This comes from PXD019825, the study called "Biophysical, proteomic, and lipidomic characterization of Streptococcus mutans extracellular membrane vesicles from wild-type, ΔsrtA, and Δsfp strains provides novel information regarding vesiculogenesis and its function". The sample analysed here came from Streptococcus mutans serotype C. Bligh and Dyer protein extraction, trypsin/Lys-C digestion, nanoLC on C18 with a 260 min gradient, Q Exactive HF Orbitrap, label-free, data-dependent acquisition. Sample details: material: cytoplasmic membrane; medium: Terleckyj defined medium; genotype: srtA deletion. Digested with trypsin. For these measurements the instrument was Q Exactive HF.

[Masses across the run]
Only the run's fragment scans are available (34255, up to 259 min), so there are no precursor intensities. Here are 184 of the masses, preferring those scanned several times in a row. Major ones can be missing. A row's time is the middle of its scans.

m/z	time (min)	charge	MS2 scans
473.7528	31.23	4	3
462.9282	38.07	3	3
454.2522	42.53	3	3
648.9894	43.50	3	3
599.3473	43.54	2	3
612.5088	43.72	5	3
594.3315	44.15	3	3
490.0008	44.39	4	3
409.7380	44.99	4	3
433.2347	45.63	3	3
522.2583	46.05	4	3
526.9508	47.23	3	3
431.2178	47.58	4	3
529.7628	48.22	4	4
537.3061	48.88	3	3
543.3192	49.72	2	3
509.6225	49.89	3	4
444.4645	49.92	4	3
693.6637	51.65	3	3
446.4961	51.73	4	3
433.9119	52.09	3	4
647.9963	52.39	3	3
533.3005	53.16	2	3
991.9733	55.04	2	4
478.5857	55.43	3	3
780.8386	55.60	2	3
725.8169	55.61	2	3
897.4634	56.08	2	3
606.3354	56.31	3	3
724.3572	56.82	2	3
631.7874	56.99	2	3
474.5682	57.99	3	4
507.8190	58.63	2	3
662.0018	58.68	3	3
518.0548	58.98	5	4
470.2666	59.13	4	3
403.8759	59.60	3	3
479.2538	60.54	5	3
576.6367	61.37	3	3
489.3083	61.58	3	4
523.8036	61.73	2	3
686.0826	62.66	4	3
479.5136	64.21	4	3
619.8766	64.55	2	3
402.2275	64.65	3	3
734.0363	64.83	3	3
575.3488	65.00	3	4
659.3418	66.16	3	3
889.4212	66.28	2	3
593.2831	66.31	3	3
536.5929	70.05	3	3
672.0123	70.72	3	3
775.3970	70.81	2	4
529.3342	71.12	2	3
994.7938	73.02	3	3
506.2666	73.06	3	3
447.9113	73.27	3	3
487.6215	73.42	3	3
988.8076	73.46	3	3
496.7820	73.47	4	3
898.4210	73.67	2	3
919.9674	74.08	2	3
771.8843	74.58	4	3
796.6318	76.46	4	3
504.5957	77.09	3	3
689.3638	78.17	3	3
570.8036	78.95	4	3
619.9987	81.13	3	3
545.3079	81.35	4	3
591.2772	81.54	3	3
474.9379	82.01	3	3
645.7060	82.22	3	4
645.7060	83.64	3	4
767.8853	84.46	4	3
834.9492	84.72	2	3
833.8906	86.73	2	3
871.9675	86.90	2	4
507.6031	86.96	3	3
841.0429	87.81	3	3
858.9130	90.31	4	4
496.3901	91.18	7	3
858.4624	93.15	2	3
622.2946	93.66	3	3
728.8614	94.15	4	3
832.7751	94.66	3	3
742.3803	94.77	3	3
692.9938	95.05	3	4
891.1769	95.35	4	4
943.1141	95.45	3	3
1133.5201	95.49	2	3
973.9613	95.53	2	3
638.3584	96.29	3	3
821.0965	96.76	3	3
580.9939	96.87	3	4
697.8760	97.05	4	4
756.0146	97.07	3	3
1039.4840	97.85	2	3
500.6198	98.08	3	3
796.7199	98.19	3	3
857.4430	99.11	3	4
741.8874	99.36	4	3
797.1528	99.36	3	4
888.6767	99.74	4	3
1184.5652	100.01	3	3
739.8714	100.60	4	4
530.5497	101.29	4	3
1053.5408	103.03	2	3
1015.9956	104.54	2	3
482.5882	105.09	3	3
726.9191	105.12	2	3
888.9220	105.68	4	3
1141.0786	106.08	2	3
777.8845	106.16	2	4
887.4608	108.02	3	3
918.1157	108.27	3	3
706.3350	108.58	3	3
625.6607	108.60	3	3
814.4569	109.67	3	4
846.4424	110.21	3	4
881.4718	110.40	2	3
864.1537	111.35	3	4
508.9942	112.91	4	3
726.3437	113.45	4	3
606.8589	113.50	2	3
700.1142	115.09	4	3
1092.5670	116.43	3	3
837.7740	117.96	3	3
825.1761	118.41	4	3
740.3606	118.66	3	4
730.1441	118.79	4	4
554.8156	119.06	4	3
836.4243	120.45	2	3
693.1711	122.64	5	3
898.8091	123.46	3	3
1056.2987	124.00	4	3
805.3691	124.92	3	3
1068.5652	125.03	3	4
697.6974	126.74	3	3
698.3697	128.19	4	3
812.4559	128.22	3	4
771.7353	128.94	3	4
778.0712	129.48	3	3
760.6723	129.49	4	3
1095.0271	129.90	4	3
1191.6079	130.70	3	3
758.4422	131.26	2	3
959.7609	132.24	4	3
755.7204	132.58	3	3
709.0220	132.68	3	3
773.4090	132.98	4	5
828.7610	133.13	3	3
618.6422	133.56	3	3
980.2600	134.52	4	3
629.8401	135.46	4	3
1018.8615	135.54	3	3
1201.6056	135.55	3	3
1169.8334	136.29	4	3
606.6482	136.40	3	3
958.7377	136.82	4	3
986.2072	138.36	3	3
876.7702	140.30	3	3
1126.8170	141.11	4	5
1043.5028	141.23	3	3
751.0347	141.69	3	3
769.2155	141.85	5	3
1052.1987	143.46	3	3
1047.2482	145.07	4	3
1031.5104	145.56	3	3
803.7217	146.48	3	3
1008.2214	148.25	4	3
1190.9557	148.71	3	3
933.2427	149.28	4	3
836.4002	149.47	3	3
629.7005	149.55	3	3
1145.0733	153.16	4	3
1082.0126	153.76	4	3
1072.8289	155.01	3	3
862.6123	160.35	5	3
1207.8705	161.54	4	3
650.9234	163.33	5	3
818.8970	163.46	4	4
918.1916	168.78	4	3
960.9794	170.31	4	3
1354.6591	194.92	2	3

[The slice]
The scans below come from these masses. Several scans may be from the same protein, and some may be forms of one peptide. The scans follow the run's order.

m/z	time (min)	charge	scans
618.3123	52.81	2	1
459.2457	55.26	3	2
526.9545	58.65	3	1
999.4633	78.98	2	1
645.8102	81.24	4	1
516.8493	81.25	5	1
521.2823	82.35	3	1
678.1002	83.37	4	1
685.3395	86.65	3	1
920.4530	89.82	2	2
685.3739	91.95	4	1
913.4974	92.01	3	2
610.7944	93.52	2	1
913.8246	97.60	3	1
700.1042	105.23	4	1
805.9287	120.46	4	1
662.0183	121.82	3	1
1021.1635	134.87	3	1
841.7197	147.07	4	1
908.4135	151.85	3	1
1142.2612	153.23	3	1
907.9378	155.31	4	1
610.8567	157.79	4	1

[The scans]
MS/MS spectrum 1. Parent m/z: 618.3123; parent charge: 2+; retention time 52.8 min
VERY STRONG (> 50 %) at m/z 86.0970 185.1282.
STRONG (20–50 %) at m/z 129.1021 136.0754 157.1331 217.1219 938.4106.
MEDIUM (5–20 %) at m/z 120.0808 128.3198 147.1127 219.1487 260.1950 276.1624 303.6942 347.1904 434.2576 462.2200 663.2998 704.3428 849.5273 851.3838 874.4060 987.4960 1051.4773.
Assignments: 86.0970 imm(L/I); 129.1021 y1-H2O+; 147.1127 y1+; 157.1331 a2+; 185.1282 b2+; 347.1904 y3+; 462.2200 y4+; 704.3428 y6+; 851.3838 y7+; 938.4106 y8+; 987.4960 y9-CH4SO+; 1051.4773 y9+
What it could be:
  IALSM[+15.9949]IEDAEK | confident
From: Cysteine synthase (cysK, A0AAX1JZP6)

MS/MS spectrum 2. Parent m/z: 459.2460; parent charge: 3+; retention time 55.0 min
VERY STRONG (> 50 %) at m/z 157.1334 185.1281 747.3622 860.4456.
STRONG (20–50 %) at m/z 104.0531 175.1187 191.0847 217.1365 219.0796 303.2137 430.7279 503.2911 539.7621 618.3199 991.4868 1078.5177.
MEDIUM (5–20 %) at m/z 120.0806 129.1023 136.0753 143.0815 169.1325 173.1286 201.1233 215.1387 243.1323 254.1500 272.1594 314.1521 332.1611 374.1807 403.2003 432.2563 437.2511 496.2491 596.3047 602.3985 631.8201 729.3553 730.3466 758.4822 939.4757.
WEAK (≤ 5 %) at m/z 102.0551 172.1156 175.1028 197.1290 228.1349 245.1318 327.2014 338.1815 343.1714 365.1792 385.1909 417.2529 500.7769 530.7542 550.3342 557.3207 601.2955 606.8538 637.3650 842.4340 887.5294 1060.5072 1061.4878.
Compared with scan 1, the neutral mass is about 140.11 Da heavier. The peaks in common include scan 1's b2+. Moved by the same mass: that scan's y7+ to 991.4868 (y8+ here), y8+ to 1078.5177 (y9+ here).
Assignments: 102.0551 imm(E); 104.0531 imm(M); 157.1334 a2+; 173.1286 int(LS-CO); 175.1187 y1+; 185.1281 b2+; 191.0847 int(SM-CO); 201.1233 int(LS); 215.1387 int(IE-CO); 217.1365 int(MI-CO); 219.0796 int(SM); 243.1323 int(IE); 245.1318 int(MI); 254.1500 int(ALS-H2O); 272.1594 int(ALS); 303.2137 y2+; 314.1521 int(LSM-H2O); 332.1611 int(LSM); 365.1792 y6-H2O++; 374.1807 y6++; 403.2003 int(ALSM); 430.7279 y7++; 432.2563 y3+; 496.2491 y8++; 503.2911 y4+; 530.7542 y9-H2O++; 539.7621 y9++; 596.3047 y10++; 601.2955 y5-NH3+; 618.3199 y5+; 631.8201 y11++; 729.3553 y6-H2O+; 747.3622 y6+; 842.4340 y7-H2O+; 860.4456 y7+; 991.4868 y8+; 1060.5072 y9-H2O+; 1061.4878 y9-NH3+; 1078.5177 y9+
What it could be:
  IALSMIEDAEKR | confident
From: Cysteine synthase (cysK, A0AAX1JZP6)

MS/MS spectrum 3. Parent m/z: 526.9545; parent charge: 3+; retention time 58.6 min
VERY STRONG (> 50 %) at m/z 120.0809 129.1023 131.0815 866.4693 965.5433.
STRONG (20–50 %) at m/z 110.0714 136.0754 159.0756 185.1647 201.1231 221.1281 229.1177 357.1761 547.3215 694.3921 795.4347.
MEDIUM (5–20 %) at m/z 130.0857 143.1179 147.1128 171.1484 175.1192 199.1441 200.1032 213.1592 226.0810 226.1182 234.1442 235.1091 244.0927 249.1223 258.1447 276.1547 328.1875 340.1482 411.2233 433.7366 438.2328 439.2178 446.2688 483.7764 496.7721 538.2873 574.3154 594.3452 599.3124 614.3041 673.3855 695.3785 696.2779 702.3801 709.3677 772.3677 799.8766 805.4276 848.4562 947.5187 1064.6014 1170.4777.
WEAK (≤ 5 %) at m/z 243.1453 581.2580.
Assignments: 120.0809 imm(F); 129.1023 y1-H2O+; 130.0857 y1-NH3+; 131.0815 a2+; 147.1128 y1+; 159.0756 b2+; 171.1484 int(VV-CO); 185.1647 int(LV-CO); 199.1441 int(VV); 200.1032 int(AQ); 201.1231 int(DL-CO); 213.1592 int(LV); 221.1281 int(TF-CO); 229.1177 int(DL); 243.1453 int(NK); 244.0927 int(QD); 249.1223 int(TF); 328.1875 int(DLV); 357.1761 int(QDL); 433.7366 y8++; 446.2688 y4+; 547.3215 y5+; 614.3041 b6+; 694.3921 y6+; 695.3785 b7-H2O+; 702.3801 y13-NH3++; 795.4347 y7+; 848.4562 y8-H2O+; 866.4693 y8+; 947.5187 y9-H2O+; 965.5433 y9+; 1064.6014 y10+
What it could be:
  SAQDLVVATFTGNKK | confident
From: Nucleoid-associated protein SMU_394c (SMU_394c, Q8DVS3)

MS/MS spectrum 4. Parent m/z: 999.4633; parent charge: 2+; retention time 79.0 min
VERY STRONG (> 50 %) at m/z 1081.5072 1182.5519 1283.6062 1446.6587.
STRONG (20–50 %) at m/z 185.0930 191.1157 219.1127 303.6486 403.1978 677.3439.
Assignments: 191.1157 a2+; 219.1127 b2+; 403.1978 b4-H2O+; 677.3439 y6+; 1081.5072 y9+; 1182.5519 y10+; 1283.6062 y11+; 1446.6587 y12+
What it could be:
  FATTMYTTFEQSDNLTK | fairly confident
From: UDP-N-acetylglucosamine--N-acetylmuramyl-(pentapeptide) pyrophosphoryl-undecaprenol N-acetylglucosamine transferase (murG, Q8DVE2)

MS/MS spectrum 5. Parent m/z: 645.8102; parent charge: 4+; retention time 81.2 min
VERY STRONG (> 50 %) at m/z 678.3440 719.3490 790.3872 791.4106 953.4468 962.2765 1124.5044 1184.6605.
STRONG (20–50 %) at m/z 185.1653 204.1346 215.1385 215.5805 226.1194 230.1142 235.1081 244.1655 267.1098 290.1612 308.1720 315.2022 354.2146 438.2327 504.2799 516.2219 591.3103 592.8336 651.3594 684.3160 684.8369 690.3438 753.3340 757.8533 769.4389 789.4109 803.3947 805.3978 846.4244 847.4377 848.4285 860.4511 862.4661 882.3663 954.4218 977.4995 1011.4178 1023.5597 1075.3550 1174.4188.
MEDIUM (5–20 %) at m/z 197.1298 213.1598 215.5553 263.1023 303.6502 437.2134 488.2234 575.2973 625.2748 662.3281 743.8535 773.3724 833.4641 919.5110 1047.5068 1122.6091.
Assignments: 290.1612 b3-H2O+; 308.1720 b3+; 437.2134 b4+; 438.2327 y3+; 504.2799 int(IKDF); 516.2219 int(SHYQ); 575.2973 y4+; 625.2748 b6+; 662.3281 y5+; 684.3160 b12++; 719.3490 y6+; 753.3340 b7+; 757.8533 b13++; 790.3872 y7+; 953.4468 y8+; 1011.4178 b9+; 1124.5044 b10+
What it could be:
  GLHEGMQEEIKDFIYAGSHYQK | confident
From: Tryptophan synthase alpha chain (trpA, A0AAX1JZM6)
Likely co-fragmented peptide: VADEKFVAVDALSFEAPK (3+, m/z 646.01): 244.1655 y2+; 315.2022 y3+; 591.3103 y5+; 678.3440 y6+; 690.3438 b6+; 789.4109 b7+; 860.4511 b8+; 862.4661 y8+; 977.4995 y9+

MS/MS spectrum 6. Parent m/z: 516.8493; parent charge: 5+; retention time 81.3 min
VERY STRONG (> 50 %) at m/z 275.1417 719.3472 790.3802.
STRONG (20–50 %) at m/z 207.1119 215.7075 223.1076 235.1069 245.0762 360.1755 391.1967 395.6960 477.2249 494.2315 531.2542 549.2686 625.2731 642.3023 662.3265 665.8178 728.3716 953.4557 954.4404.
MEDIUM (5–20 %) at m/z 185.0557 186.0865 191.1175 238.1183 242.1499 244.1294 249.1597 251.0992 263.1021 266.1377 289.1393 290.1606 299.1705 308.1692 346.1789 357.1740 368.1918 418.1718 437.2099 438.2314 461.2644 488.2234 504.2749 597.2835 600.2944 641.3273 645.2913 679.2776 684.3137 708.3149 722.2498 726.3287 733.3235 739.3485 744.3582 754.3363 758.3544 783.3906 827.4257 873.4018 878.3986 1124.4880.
Same neutral mass as scan 5, at another charge and at about the same time. Recurring here: scan 5's b6+, b10+, b12++, y3+, y5+, y6+, y7+ and y8+.
Assignments: 290.1606 b3-H2O+; 308.1692 b3+; 360.1755 y6++; 391.1967 int(KDF); 395.6960 y7++; 437.2099 b4+; 438.2314 y3+; 477.2249 y8++; 494.2315 b5+; 625.2731 b6+; 645.2913 y5-NH3+; 662.3265 y5+; 684.3137 b12++; 719.3472 y6+; 758.3544 y19+++; 790.3802 y7+; 953.4557 y8+; 1124.4880 b10+
What it could be:
  GLHEGMQEEIKDFIYAGSHYQK | confident
From: Tryptophan synthase alpha chain (trpA, A0AAX1JZM6)

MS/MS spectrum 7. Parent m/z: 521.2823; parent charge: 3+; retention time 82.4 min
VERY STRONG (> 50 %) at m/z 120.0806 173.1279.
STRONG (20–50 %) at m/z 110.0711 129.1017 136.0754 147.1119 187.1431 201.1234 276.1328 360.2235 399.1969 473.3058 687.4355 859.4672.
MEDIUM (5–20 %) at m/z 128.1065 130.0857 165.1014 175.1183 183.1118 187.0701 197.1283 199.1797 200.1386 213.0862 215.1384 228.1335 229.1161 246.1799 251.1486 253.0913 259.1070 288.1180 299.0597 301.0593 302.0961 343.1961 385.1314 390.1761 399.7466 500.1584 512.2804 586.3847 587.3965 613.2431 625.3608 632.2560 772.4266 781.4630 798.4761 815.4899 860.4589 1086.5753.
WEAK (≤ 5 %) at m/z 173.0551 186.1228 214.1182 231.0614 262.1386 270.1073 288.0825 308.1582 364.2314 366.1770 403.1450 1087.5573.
Assignments: 110.0711 imm(H); 120.0806 imm(F); 129.1017 y1-H2O+; 130.0857 y1-NH3+; 147.1119 y1+; 173.1279 a2+; 183.1118 b2-H2O+; 200.1386 int(NI-CO); 201.1234 b2+; 228.1335 int(NI); 251.1486 int(IH); 253.0913 int(HD); 262.1386 y2+; 276.1328 int(FQ); 364.2314 int(IIH); 366.1770 int(IHD); 390.1761 int(FQN); 399.1969 y3+; 512.2804 y4+; 625.3608 y5+; 772.4266 y6+; 859.4672 y7+; 1086.5753 y9+
What it could be:
  TVFQNISFIIHDK | confident
From: ABC-F family ATP-binding cassette domain-containing protein (IGS65_003650, A0AAX1K5J2)
Likely co-fragmented peptide: LDDGETIQTIINVK (3+, m/z 520.28): 229.1161 b2+; 246.1799 y2+; 360.2235 y3+; 473.3058 y4+; 687.4355 y6+; 815.4899 y7+

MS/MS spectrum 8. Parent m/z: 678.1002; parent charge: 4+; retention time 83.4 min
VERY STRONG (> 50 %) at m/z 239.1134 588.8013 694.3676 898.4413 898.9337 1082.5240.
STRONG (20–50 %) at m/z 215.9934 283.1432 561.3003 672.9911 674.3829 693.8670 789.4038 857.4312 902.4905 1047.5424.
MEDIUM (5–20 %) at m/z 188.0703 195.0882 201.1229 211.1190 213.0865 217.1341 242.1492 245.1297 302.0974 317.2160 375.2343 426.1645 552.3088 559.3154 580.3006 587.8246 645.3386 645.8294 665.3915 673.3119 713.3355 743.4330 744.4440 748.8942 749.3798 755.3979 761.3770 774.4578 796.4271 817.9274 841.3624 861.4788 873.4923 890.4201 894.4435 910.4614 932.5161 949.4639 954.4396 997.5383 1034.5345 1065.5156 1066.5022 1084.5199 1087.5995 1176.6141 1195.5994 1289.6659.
Assignments: 375.2343 y3+; 552.3088 b5+; 561.3003 y5+; 587.8246 y11++; 645.3386 y12++; 665.3915 b6+; 674.3829 y6+; 693.8670 y13++; 694.3676 y13++ isotope; 748.8942 y14-H2O++; 749.3798 y14-NH3++; 789.4038 y7+; 796.4271 b7+; 902.4905 y8+; 1065.5156 b10-NH3+; 1082.5240 b10+; 1087.5995 y10+; 1195.5994 b11+; 1289.6659 y12+
What it could be:
  STLLHLMNGDLQPN[+0.9840]SGKLDIGETVR | fairly confident
From: ABC-F family ATP-binding cassette domain-containing protein (IGS65_003650, A0AAX1K5J2)

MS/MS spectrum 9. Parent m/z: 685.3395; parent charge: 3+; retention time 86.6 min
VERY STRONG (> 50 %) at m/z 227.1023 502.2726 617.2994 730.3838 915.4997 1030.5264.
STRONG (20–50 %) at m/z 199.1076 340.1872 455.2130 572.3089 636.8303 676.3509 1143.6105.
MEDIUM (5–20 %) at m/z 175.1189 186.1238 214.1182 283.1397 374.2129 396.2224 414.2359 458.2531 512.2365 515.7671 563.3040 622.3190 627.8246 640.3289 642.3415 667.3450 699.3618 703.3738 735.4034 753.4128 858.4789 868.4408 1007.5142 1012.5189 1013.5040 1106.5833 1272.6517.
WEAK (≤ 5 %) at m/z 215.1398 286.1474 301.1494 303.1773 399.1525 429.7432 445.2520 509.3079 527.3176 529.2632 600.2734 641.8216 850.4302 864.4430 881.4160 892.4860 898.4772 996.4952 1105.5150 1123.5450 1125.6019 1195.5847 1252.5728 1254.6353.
Assignments: no ion series assigned
What it could be: unassigned

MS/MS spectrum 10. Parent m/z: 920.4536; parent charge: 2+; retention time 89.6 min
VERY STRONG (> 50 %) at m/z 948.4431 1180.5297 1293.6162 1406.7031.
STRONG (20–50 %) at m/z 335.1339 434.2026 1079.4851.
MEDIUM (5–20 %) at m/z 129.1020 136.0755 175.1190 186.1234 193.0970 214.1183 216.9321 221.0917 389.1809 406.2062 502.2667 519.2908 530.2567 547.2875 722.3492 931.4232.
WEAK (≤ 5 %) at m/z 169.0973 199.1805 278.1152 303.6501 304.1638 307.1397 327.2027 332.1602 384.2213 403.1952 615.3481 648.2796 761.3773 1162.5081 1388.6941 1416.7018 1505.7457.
Assignments: 136.0755 imm(Y); 175.1190 y1+; 186.1234 int(NV-CO); 193.0970 a2+; 214.1183 int(NV); 221.0917 b2+; 278.1152 int(YN); 304.1638 y2+; 307.1397 a3+; 327.2027 int(NVI); 335.1339 b3+; 406.2062 a4+; 434.2026 b4+; 519.2908 a5+; 530.2567 b5-NH3+; 547.2875 b5+; 722.3492 y6+; 931.4232 y8-NH3+; 948.4431 y8+; 1079.4851 y9+; 1180.5297 y10+; 1293.6162 y11+; 1388.6941 y12-H2O+; 1406.7031 y12+
What it could be:
  GYNVIITMPETMSVER | confident
From: Cysteine synthase (cysK, A0AAX1JZP6)

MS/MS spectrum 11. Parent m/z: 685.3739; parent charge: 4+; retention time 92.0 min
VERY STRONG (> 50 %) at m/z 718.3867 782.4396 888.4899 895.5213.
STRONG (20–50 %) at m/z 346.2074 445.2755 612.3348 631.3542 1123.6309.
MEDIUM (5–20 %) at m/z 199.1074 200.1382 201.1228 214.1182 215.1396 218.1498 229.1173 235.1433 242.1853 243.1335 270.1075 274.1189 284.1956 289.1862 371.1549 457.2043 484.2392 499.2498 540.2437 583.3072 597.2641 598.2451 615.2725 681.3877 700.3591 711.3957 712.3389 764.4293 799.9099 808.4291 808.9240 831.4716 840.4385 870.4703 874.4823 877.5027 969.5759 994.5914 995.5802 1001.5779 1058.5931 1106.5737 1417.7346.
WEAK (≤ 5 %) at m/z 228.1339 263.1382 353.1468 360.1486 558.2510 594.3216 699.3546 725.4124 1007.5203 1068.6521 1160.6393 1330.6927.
Assignments: 199.1074 int(PT); 200.1382 y2-H2O+; 201.1228 y2-NH3+; 215.1396 int(TI); 218.1498 y2+; 228.1339 int(GIG); 229.1173 int(VE); 242.1853 int(IK); 270.1075 int(PGD); 274.1189 int(SW); 284.1956 b3+; 289.1862 y3+; 346.2074 y4+; 360.1486 int(TSGN); 371.1549 int(PGDT); 445.2755 y5+; 457.2043 int(PTSGN); 484.2392 int(PGDTI); 558.2510 int(PTSGNT); 583.3072 int(PGDTIV); 631.3542 y6+; 681.3877 b7+; 718.3867 y7+; 764.4293 b8-H2O+; 782.4396 b8+; 799.9099 y17-NH3++; 808.4291 y17++; 808.9240 y17++ isotope; 831.4716 y8+; 877.5027 b9-H2O+; 888.4899 y9+; 895.5213 b9+; 994.5914 b10+; 1001.5779 y10+; 1058.5931 y11+; 1123.6309 b11+; 1417.7346 y15+
What it could be:
  GLIKPGDTIVEPTSGNTGIGLSWVGAAK | confident
From: Cysteine synthase (cysK, A0AAX1JZP6)

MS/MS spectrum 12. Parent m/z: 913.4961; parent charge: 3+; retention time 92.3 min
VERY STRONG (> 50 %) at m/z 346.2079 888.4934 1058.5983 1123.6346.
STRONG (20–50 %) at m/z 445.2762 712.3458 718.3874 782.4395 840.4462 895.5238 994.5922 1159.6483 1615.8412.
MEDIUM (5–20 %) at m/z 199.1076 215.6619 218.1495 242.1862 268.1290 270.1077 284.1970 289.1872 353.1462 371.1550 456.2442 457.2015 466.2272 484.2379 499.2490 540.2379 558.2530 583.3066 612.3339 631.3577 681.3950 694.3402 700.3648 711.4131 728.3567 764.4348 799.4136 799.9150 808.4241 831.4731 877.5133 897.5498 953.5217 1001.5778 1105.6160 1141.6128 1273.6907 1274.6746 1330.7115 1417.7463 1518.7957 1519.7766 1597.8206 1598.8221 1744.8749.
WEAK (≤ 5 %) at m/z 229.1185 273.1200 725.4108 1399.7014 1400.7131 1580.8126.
The same neutral mass as scan 11, at another charge and at about the same time. Recurring here: that scan's y6+, y7+, y8+, y9+, y10+, y11+, y15+ and y17++.
Assignments: 199.1076 int(PT); 218.1495 y2+; 229.1185 int(VE); 242.1862 int(IK); 270.1077 int(PGD); 273.1200 int(GNT); 284.1970 b3+; 289.1872 y3+; 346.2079 y4+; 371.1550 int(PGDT); 445.2762 y5+; 457.2015 int(PTSGN); 484.2379 int(PGDTI); 558.2530 int(PTSGNT); 583.3066 int(PGDTIV); 631.3577 y6+; 681.3950 b7+; 718.3874 y7+; 764.4348 b8-H2O+; 782.4395 b8+; 799.4136 y17-H2O++; 799.9150 y17-NH3++; 808.4241 y17++; 831.4731 y8+; 877.5133 b9-H2O+; 888.4934 y9+; 895.5238 b9+; 994.5922 b10+; 1001.5778 y10+; 1058.5983 y11+; 1105.6160 b11-H2O+; 1123.6346 b11+; 1159.6483 y12+; 1273.6907 y13+; 1330.7115 y14+; 1400.7131 y15-NH3+; 1417.7463 y15+; 1518.7957 y16+; 1597.8206 y17-H2O+; 1598.8221 y17-NH3+; 1615.8412 y17+; 1744.8749 y18+
What it could be:
  GLIKPGDTIVEPTSGNTGIGLSWVGAAK | confident
From: Cysteine synthase (cysK, A0AAX1JZP6)

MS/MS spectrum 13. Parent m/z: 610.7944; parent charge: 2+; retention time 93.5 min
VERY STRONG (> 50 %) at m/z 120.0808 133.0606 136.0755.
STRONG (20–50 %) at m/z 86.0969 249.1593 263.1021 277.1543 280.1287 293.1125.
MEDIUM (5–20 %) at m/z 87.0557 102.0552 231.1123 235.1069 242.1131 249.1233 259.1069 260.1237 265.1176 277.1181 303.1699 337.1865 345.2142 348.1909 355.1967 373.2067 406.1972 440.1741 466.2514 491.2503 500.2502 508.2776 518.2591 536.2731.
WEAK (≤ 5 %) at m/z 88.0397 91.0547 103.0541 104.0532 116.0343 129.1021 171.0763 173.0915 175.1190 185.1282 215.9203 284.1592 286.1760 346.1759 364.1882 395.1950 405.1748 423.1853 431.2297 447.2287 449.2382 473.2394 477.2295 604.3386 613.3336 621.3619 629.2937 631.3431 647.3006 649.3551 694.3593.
Assignments: 86.0969 imm(L/I); 87.0557 imm(N); 102.0552 imm(E); 116.0343 y1-NH3+; 120.0808 imm(F); 133.0606 y1+; 136.0755 imm(Y); 173.0915 int(TA); 185.1282 int(AL); 242.1131 int(STA-H2O); 249.1233 int(EF-CO); 249.1593 a2+; 259.1069 int(EF-H2O); 260.1237 int(STA); 263.1021 y2-NH3+; 265.1176 int(YE-CO); 277.1181 int(EF); 277.1543 b2+; 280.1287 y2+; 286.1760 int(TAL); 293.1125 int(YE); 346.1759 b3-H2O+; 348.1909 int(ALY); 364.1882 b3+; 373.2067 int(LSTA); 406.1972 int(LYE); 449.2382 int(TALY); 508.2776 a5+; 518.2591 b5-H2O+; 536.2731 b5+; 621.3619 a6+; 631.3431 b6-H2O+; 649.3551 b6+
What it could be:
  YLSTALYEFN | confident
From: Cysteine synthase (cysK, A0AAX1JZP6)

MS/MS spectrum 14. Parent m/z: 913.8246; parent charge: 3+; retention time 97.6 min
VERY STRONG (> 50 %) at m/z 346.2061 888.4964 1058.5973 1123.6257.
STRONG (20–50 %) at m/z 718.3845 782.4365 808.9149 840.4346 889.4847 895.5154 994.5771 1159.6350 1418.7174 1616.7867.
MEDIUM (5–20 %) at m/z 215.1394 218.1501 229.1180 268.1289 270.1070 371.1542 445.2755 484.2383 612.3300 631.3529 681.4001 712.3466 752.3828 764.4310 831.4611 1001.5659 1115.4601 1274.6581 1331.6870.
Relative to scan 11, the neutral mass is about 0.99 Da heavier. Recurring here: that scan's y4+, y5+, y6+, y7+, y8+, y9+, y10+ and y11+. Shifted by that mass, divided by the ion's charge: scan 11's y15+ to 1418.7174, y17++ to 808.9149.
Assignments: 215.1394 int(TI); 218.1501 y2+; 229.1180 int(VE); 270.1070 int(PGD); 346.2061 y4+; 371.1542 int(PGDT); 445.2755 y5+; 484.2383 int(PGDTI); 631.3529 y6+; 681.4001 b7+; 718.3845 y7+; 764.4310 b8-H2O+; 782.4365 b8+; 808.9149 y17++; 831.4611 y8+; 888.4964 y9+; 895.5154 b9+; 994.5771 b10+; 1001.5659 y10+; 1058.5973 y11+; 1123.6257 b11+; 1159.6350 y12+; 1274.6581 y13+; 1331.6870 y14+; 1418.7174 y15+; 1616.7867 y17+
What it could be:
  GLIKPGDTIVEPTSGN[+0.9840]TGIGLSWVGAAK | confident
From: Cysteine synthase (cysK, A0AAX1JZP6)

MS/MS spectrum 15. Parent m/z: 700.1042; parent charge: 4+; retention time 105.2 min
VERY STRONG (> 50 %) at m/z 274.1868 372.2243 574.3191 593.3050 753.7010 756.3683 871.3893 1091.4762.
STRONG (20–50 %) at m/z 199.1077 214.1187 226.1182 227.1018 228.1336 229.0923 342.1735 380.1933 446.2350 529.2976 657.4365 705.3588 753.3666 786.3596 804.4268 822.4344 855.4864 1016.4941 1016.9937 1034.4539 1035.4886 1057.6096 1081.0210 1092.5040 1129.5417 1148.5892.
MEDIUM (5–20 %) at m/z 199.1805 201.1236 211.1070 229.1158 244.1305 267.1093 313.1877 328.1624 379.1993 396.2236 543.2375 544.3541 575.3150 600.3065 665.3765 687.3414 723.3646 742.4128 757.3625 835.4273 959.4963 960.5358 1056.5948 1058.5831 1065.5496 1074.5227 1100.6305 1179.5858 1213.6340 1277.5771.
Assignments: 211.1070 b2-NH3+; 228.1336 b2+; 342.1735 b3+; 574.3191 y6+; 753.3666 y21+++; 753.7010 y21+++ isotope; 835.4273 y8+; 1016.4941 y19++; 1016.9937 y19++ isotope; 1081.0210 y20++; 1129.5417 y21++; 1148.5892 y11+
What it could be:
  LNNVVPEDAADVYVKLEAFNPGSSVK and a sodium ion in place of a proton (+21.982 Da), position not fixed by the fragments | tentative
From: Cysteine synthase (cysK, A0AAX1JZP6), if the peptide is right

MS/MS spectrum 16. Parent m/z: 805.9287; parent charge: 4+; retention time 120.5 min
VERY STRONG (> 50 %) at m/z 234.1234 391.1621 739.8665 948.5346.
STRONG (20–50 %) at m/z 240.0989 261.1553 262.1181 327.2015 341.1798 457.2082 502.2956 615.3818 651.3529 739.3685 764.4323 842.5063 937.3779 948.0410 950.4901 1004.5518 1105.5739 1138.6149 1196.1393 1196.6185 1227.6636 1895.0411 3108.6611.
Assignments: 261.1553 y2+; 327.2015 b3+; 341.1798 int(PDK); 391.1621 int(NFE); 502.2956 y4+; 615.3818 y5+; 842.5063 y7+; 948.0410 y16++; 1138.6149 y19++; 1196.1393 y20++; 1227.6636 y10+; 1895.0411 y16+
What it could be:
  VINFEQVDFAYPDKTILTHFNLLIQNK | fairly confident
From: ABC-F family ATP-binding cassette domain-containing protein (IGS65_003650, A0AAX1K5J2)

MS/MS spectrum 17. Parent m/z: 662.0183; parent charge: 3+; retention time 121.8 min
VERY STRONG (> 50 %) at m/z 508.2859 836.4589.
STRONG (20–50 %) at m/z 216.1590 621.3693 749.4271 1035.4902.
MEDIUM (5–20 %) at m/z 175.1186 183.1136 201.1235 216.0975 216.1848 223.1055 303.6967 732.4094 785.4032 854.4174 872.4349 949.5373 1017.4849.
Assignments: 175.1186 y1+; 183.1136 int(IS-H2O); 201.1235 int(IS); 216.0975 int(SQ); 508.2859 y4+; 621.3693 y5+; 732.4094 y6-NH3+; 749.4271 y6+; 785.4032 b7+; 836.4589 y7+; 854.4174 b8-H2O+; 872.4349 b8+; 949.5373 y8+; 1017.4849 b9-H2O+; 1035.4902 b9+
What it could be:
  ADLKDLESYISQIGLYR | confident
From: Endonuclease III (nth, A0AAX1K389)

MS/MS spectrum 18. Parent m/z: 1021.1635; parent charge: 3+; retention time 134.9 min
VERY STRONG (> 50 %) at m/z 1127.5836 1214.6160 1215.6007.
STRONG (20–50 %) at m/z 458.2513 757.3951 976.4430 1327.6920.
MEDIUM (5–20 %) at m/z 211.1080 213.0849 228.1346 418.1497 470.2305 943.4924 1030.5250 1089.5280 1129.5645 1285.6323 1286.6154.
Assignments: 458.2513 y3+; 757.3951 y6+; 943.4924 y8+; 976.4430 b8+; 1030.5250 y9+; 1089.5280 b9+; 1127.5836 y10+; 1214.6160 y11+; 1327.6920 y12+
What it could be:
  IPKEDMDFILDC[+57.0215]AWLSPSSVGLEPWR | fairly confident
From: NAD(P)H-dependent oxidoreductase (IGS65_000725, A0AAX1K3V7)

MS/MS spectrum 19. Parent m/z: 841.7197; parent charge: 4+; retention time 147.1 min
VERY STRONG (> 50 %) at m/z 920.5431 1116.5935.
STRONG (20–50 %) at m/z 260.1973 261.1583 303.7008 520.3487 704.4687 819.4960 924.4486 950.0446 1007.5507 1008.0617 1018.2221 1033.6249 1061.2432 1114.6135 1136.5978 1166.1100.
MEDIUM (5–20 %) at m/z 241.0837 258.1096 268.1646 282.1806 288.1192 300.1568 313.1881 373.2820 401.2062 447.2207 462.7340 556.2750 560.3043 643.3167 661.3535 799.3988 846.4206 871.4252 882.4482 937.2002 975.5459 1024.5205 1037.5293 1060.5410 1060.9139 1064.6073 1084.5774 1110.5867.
Assignments: 258.1096 int(QE); 260.1973 y2+; 261.1583 int(LF); 288.1192 int(TDA); 300.1568 int(IDA); 313.1881 b3+; 373.2820 y3+; 447.2207 int(DALF); 462.7340 b8++; 520.3487 y4+; 556.2750 b5+; 560.3043 b10-NH3++; 704.4687 y6+; 819.4960 y7+; 920.5431 y8+; 924.4486 b8+; 950.0446 y17++; 1007.5507 y18++; 1033.6249 y9+; 1037.5293 b9+; 1114.6135 y20++; 1116.5935 b20++; 1136.5978 b10+; 1166.1100 b21++
What it could be:
  LAQENPDRIVTIDAARPLEEVITDALFIIK | confident
From: Thymidylate kinase (tmk, Q8DSU6)

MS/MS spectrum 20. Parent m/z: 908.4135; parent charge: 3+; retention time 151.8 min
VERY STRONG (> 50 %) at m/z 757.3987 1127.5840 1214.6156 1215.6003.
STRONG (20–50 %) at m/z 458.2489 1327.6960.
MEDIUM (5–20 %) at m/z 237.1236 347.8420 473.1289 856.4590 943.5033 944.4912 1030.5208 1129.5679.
Against scan 18, this peptide measures about 338.25 Da lighter. The peaks in common include that scan's y3+, y6+, y8+, y9+, y10+, y11+ and y12+.
Assignments: 458.2489 y3+; 473.1289 b4-H2O+; 757.3987 y6+; 856.4590 y7+; 943.5033 y8+; 1030.5208 y9+; 1127.5840 y10+; 1214.6156 y11+; 1327.6960 y12+
What it could be:
  EDMDFILDC[+57.0215]AWLSPSSVGLEPWR | fairly confident
From: NAD(P)H-dependent oxidoreductase (IGS65_000725, A0AAX1K3V7)

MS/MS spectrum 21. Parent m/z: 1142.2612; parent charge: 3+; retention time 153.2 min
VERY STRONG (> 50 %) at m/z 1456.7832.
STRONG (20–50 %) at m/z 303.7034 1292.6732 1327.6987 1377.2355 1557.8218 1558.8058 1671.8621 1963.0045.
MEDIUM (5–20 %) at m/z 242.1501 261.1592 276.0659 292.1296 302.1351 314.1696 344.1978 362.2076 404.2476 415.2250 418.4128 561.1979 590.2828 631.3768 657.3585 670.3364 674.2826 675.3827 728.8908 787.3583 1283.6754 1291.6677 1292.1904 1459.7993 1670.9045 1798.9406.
Assignments: no ion series assigned
What it could be: not identified

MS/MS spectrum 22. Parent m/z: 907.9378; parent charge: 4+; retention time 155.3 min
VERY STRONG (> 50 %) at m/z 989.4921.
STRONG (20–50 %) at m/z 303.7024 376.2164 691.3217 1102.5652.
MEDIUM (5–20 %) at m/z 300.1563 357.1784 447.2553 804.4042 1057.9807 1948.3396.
Assignments: 300.1563 b3+; 376.2164 y3+; 447.2553 y4+; 691.3217 y6+; 804.4042 y7+; 989.4921 y9+; 1102.5652 y10+
What it could be:
  EAVVDPDDRETLQDMTVQAINDALGQIEDATQK | tentative
From: Nucleoid-associated protein SMU_394c (SMU_394c, Q8DVS3), if the peptide is right

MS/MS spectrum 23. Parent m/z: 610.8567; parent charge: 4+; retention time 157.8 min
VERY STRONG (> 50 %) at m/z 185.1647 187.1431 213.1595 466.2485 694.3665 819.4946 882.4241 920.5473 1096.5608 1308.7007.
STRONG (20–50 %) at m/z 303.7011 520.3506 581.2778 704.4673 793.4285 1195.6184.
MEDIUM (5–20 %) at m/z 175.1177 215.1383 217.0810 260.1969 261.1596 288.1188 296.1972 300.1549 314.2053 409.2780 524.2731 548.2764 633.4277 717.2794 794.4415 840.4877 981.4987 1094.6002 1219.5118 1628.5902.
Compared with scan 19, the neutral mass is about 923.45 Da lighter. The peaks in common include that scan's y2+, y4+, y6+, y7+ and y8+.
Assignments: 185.1647 a2+; 187.1431 y3++; 213.1595 b2+; 215.1383 int(TI); 217.0810 int(TD); 260.1969 y2+; 261.1596 int(LF); 288.1188 int(TDA); 296.1972 b3-H2O+; 314.2053 b3+; 409.2780 b4-H2O+; 520.3506 y4+; 633.4277 y5+; 704.4673 y6+; 819.4946 y7+; 840.4877 b8+; 920.5473 y8+; 1308.7007 b12+
What it could be:
  IVTIDAARPLEEVITDALFIIK | confident
From: Thymidylate kinase (tmk, Q8DSU6)
Likely co-fragmented peptide: EGLMTTIHAYTGDQMVLDGPHR (4+, m/z 611.29): 175.1177 y1+; 300.1549 b3+; 466.2485 y4+; 581.2778 y5+; 793.4285 y7+

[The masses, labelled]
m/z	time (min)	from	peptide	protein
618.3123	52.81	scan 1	IALSM[+15.9949]IEDAEK	cysK
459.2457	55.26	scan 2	IALSMIEDAEKR	cysK
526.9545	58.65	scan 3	SAQDLVVATFTGNKK	SMU_394c
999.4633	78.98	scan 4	FATTMYTTFEQSDNLTK	murG
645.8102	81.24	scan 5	GLHEGMQEEIKDFIYAGSHYQK	trpA
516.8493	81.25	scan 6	GLHEGMQEEIKDFIYAGSHYQK	trpA
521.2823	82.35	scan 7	TVFQNISFIIHDK	ABC-F family ATP-binding cassette domain-containing protein (A0AAX1K5J2)
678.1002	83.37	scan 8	STLLHLMNGDLQPN[+0.9840]SGKLDIGETVR	ABC-F family ATP-binding cassette domain-containing protein (A0AAX1K5J2)
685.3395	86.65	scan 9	unlabelled	-
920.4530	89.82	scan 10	GYNVIITMPETMSVER	cysK
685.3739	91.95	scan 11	GLIKPGDTIVEPTSGNTGIGLSWVGAAK	cysK
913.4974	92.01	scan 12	GLIKPGDTIVEPTSGNTGIGLSWVGAAK	cysK
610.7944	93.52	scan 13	YLSTALYEFN	cysK
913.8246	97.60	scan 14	GLIKPGDTIVEPTSGN[+0.9840]TGIGLSWVGAAK	cysK
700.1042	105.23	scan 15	LNNVVPEDAADVYVKLEAFNPGSSVK plus a sodium ion in place of a proton (+21.982 Da), site not determined (only a guess)	cysK, if the peptide is right
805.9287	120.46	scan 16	VINFEQVDFAYPDKTILTHFNLLIQNK	ABC-F family ATP-binding cassette domain-containing protein (A0AAX1K5J2)
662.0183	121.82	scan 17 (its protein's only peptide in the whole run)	ADLKDLESYISQIGLYR	nth (rests on one peptide)
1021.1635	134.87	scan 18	IPKEDMDFILDC[+57.0215]AWLSPSSVGLEPWR	NAD(P)H-dependent oxidoreductase (A0AAX1K3V7)
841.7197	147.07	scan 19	LAQENPDRIVTIDAARPLEEVITDALFIIK	tmk
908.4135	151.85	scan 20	EDMDFILDC[+57.0215]AWLSPSSVGLEPWR	NAD(P)H-dependent oxidoreductase (A0AAX1K3V7)
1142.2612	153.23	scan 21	unlabelled	-
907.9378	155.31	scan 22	EAVVDPDDRETLQDMTVQAINDALGQIEDATQK (uncertain)	SMU_394c, if the peptide is right
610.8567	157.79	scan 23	IVTIDAARPLEEVITDALFIIK	tmk

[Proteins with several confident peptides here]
- Scans 1, 2, 10, 11, 12, 13 and 14: 5 peptides of Cysteine synthase (cysK, A0AAX1JZP6). These scans cover residues 48-103 and 299-308 of its 308 residues. Scan 15 may belong here too.
- Scans 7, 8 and 16: 3 peptides of ABC-F family ATP-binding cassette domain-containing protein (IGS65_003650, A0AAX1K5J2). These scans cover residues 17-29, 316-342 and 356-380 of its 622 residues.
- Scans 18 and 20: 2 peptides of NAD(P)H-dependent oxidoreductase (IGS65_000725, A0AAX1K3V7). These scans cover residues 28-53 of its 221 residues.
- Scans 19 and 23: 2 peptides of Thymidylate kinase (tmk, Q8DSU6). These scans cover residues 177-206 of its 212 residues.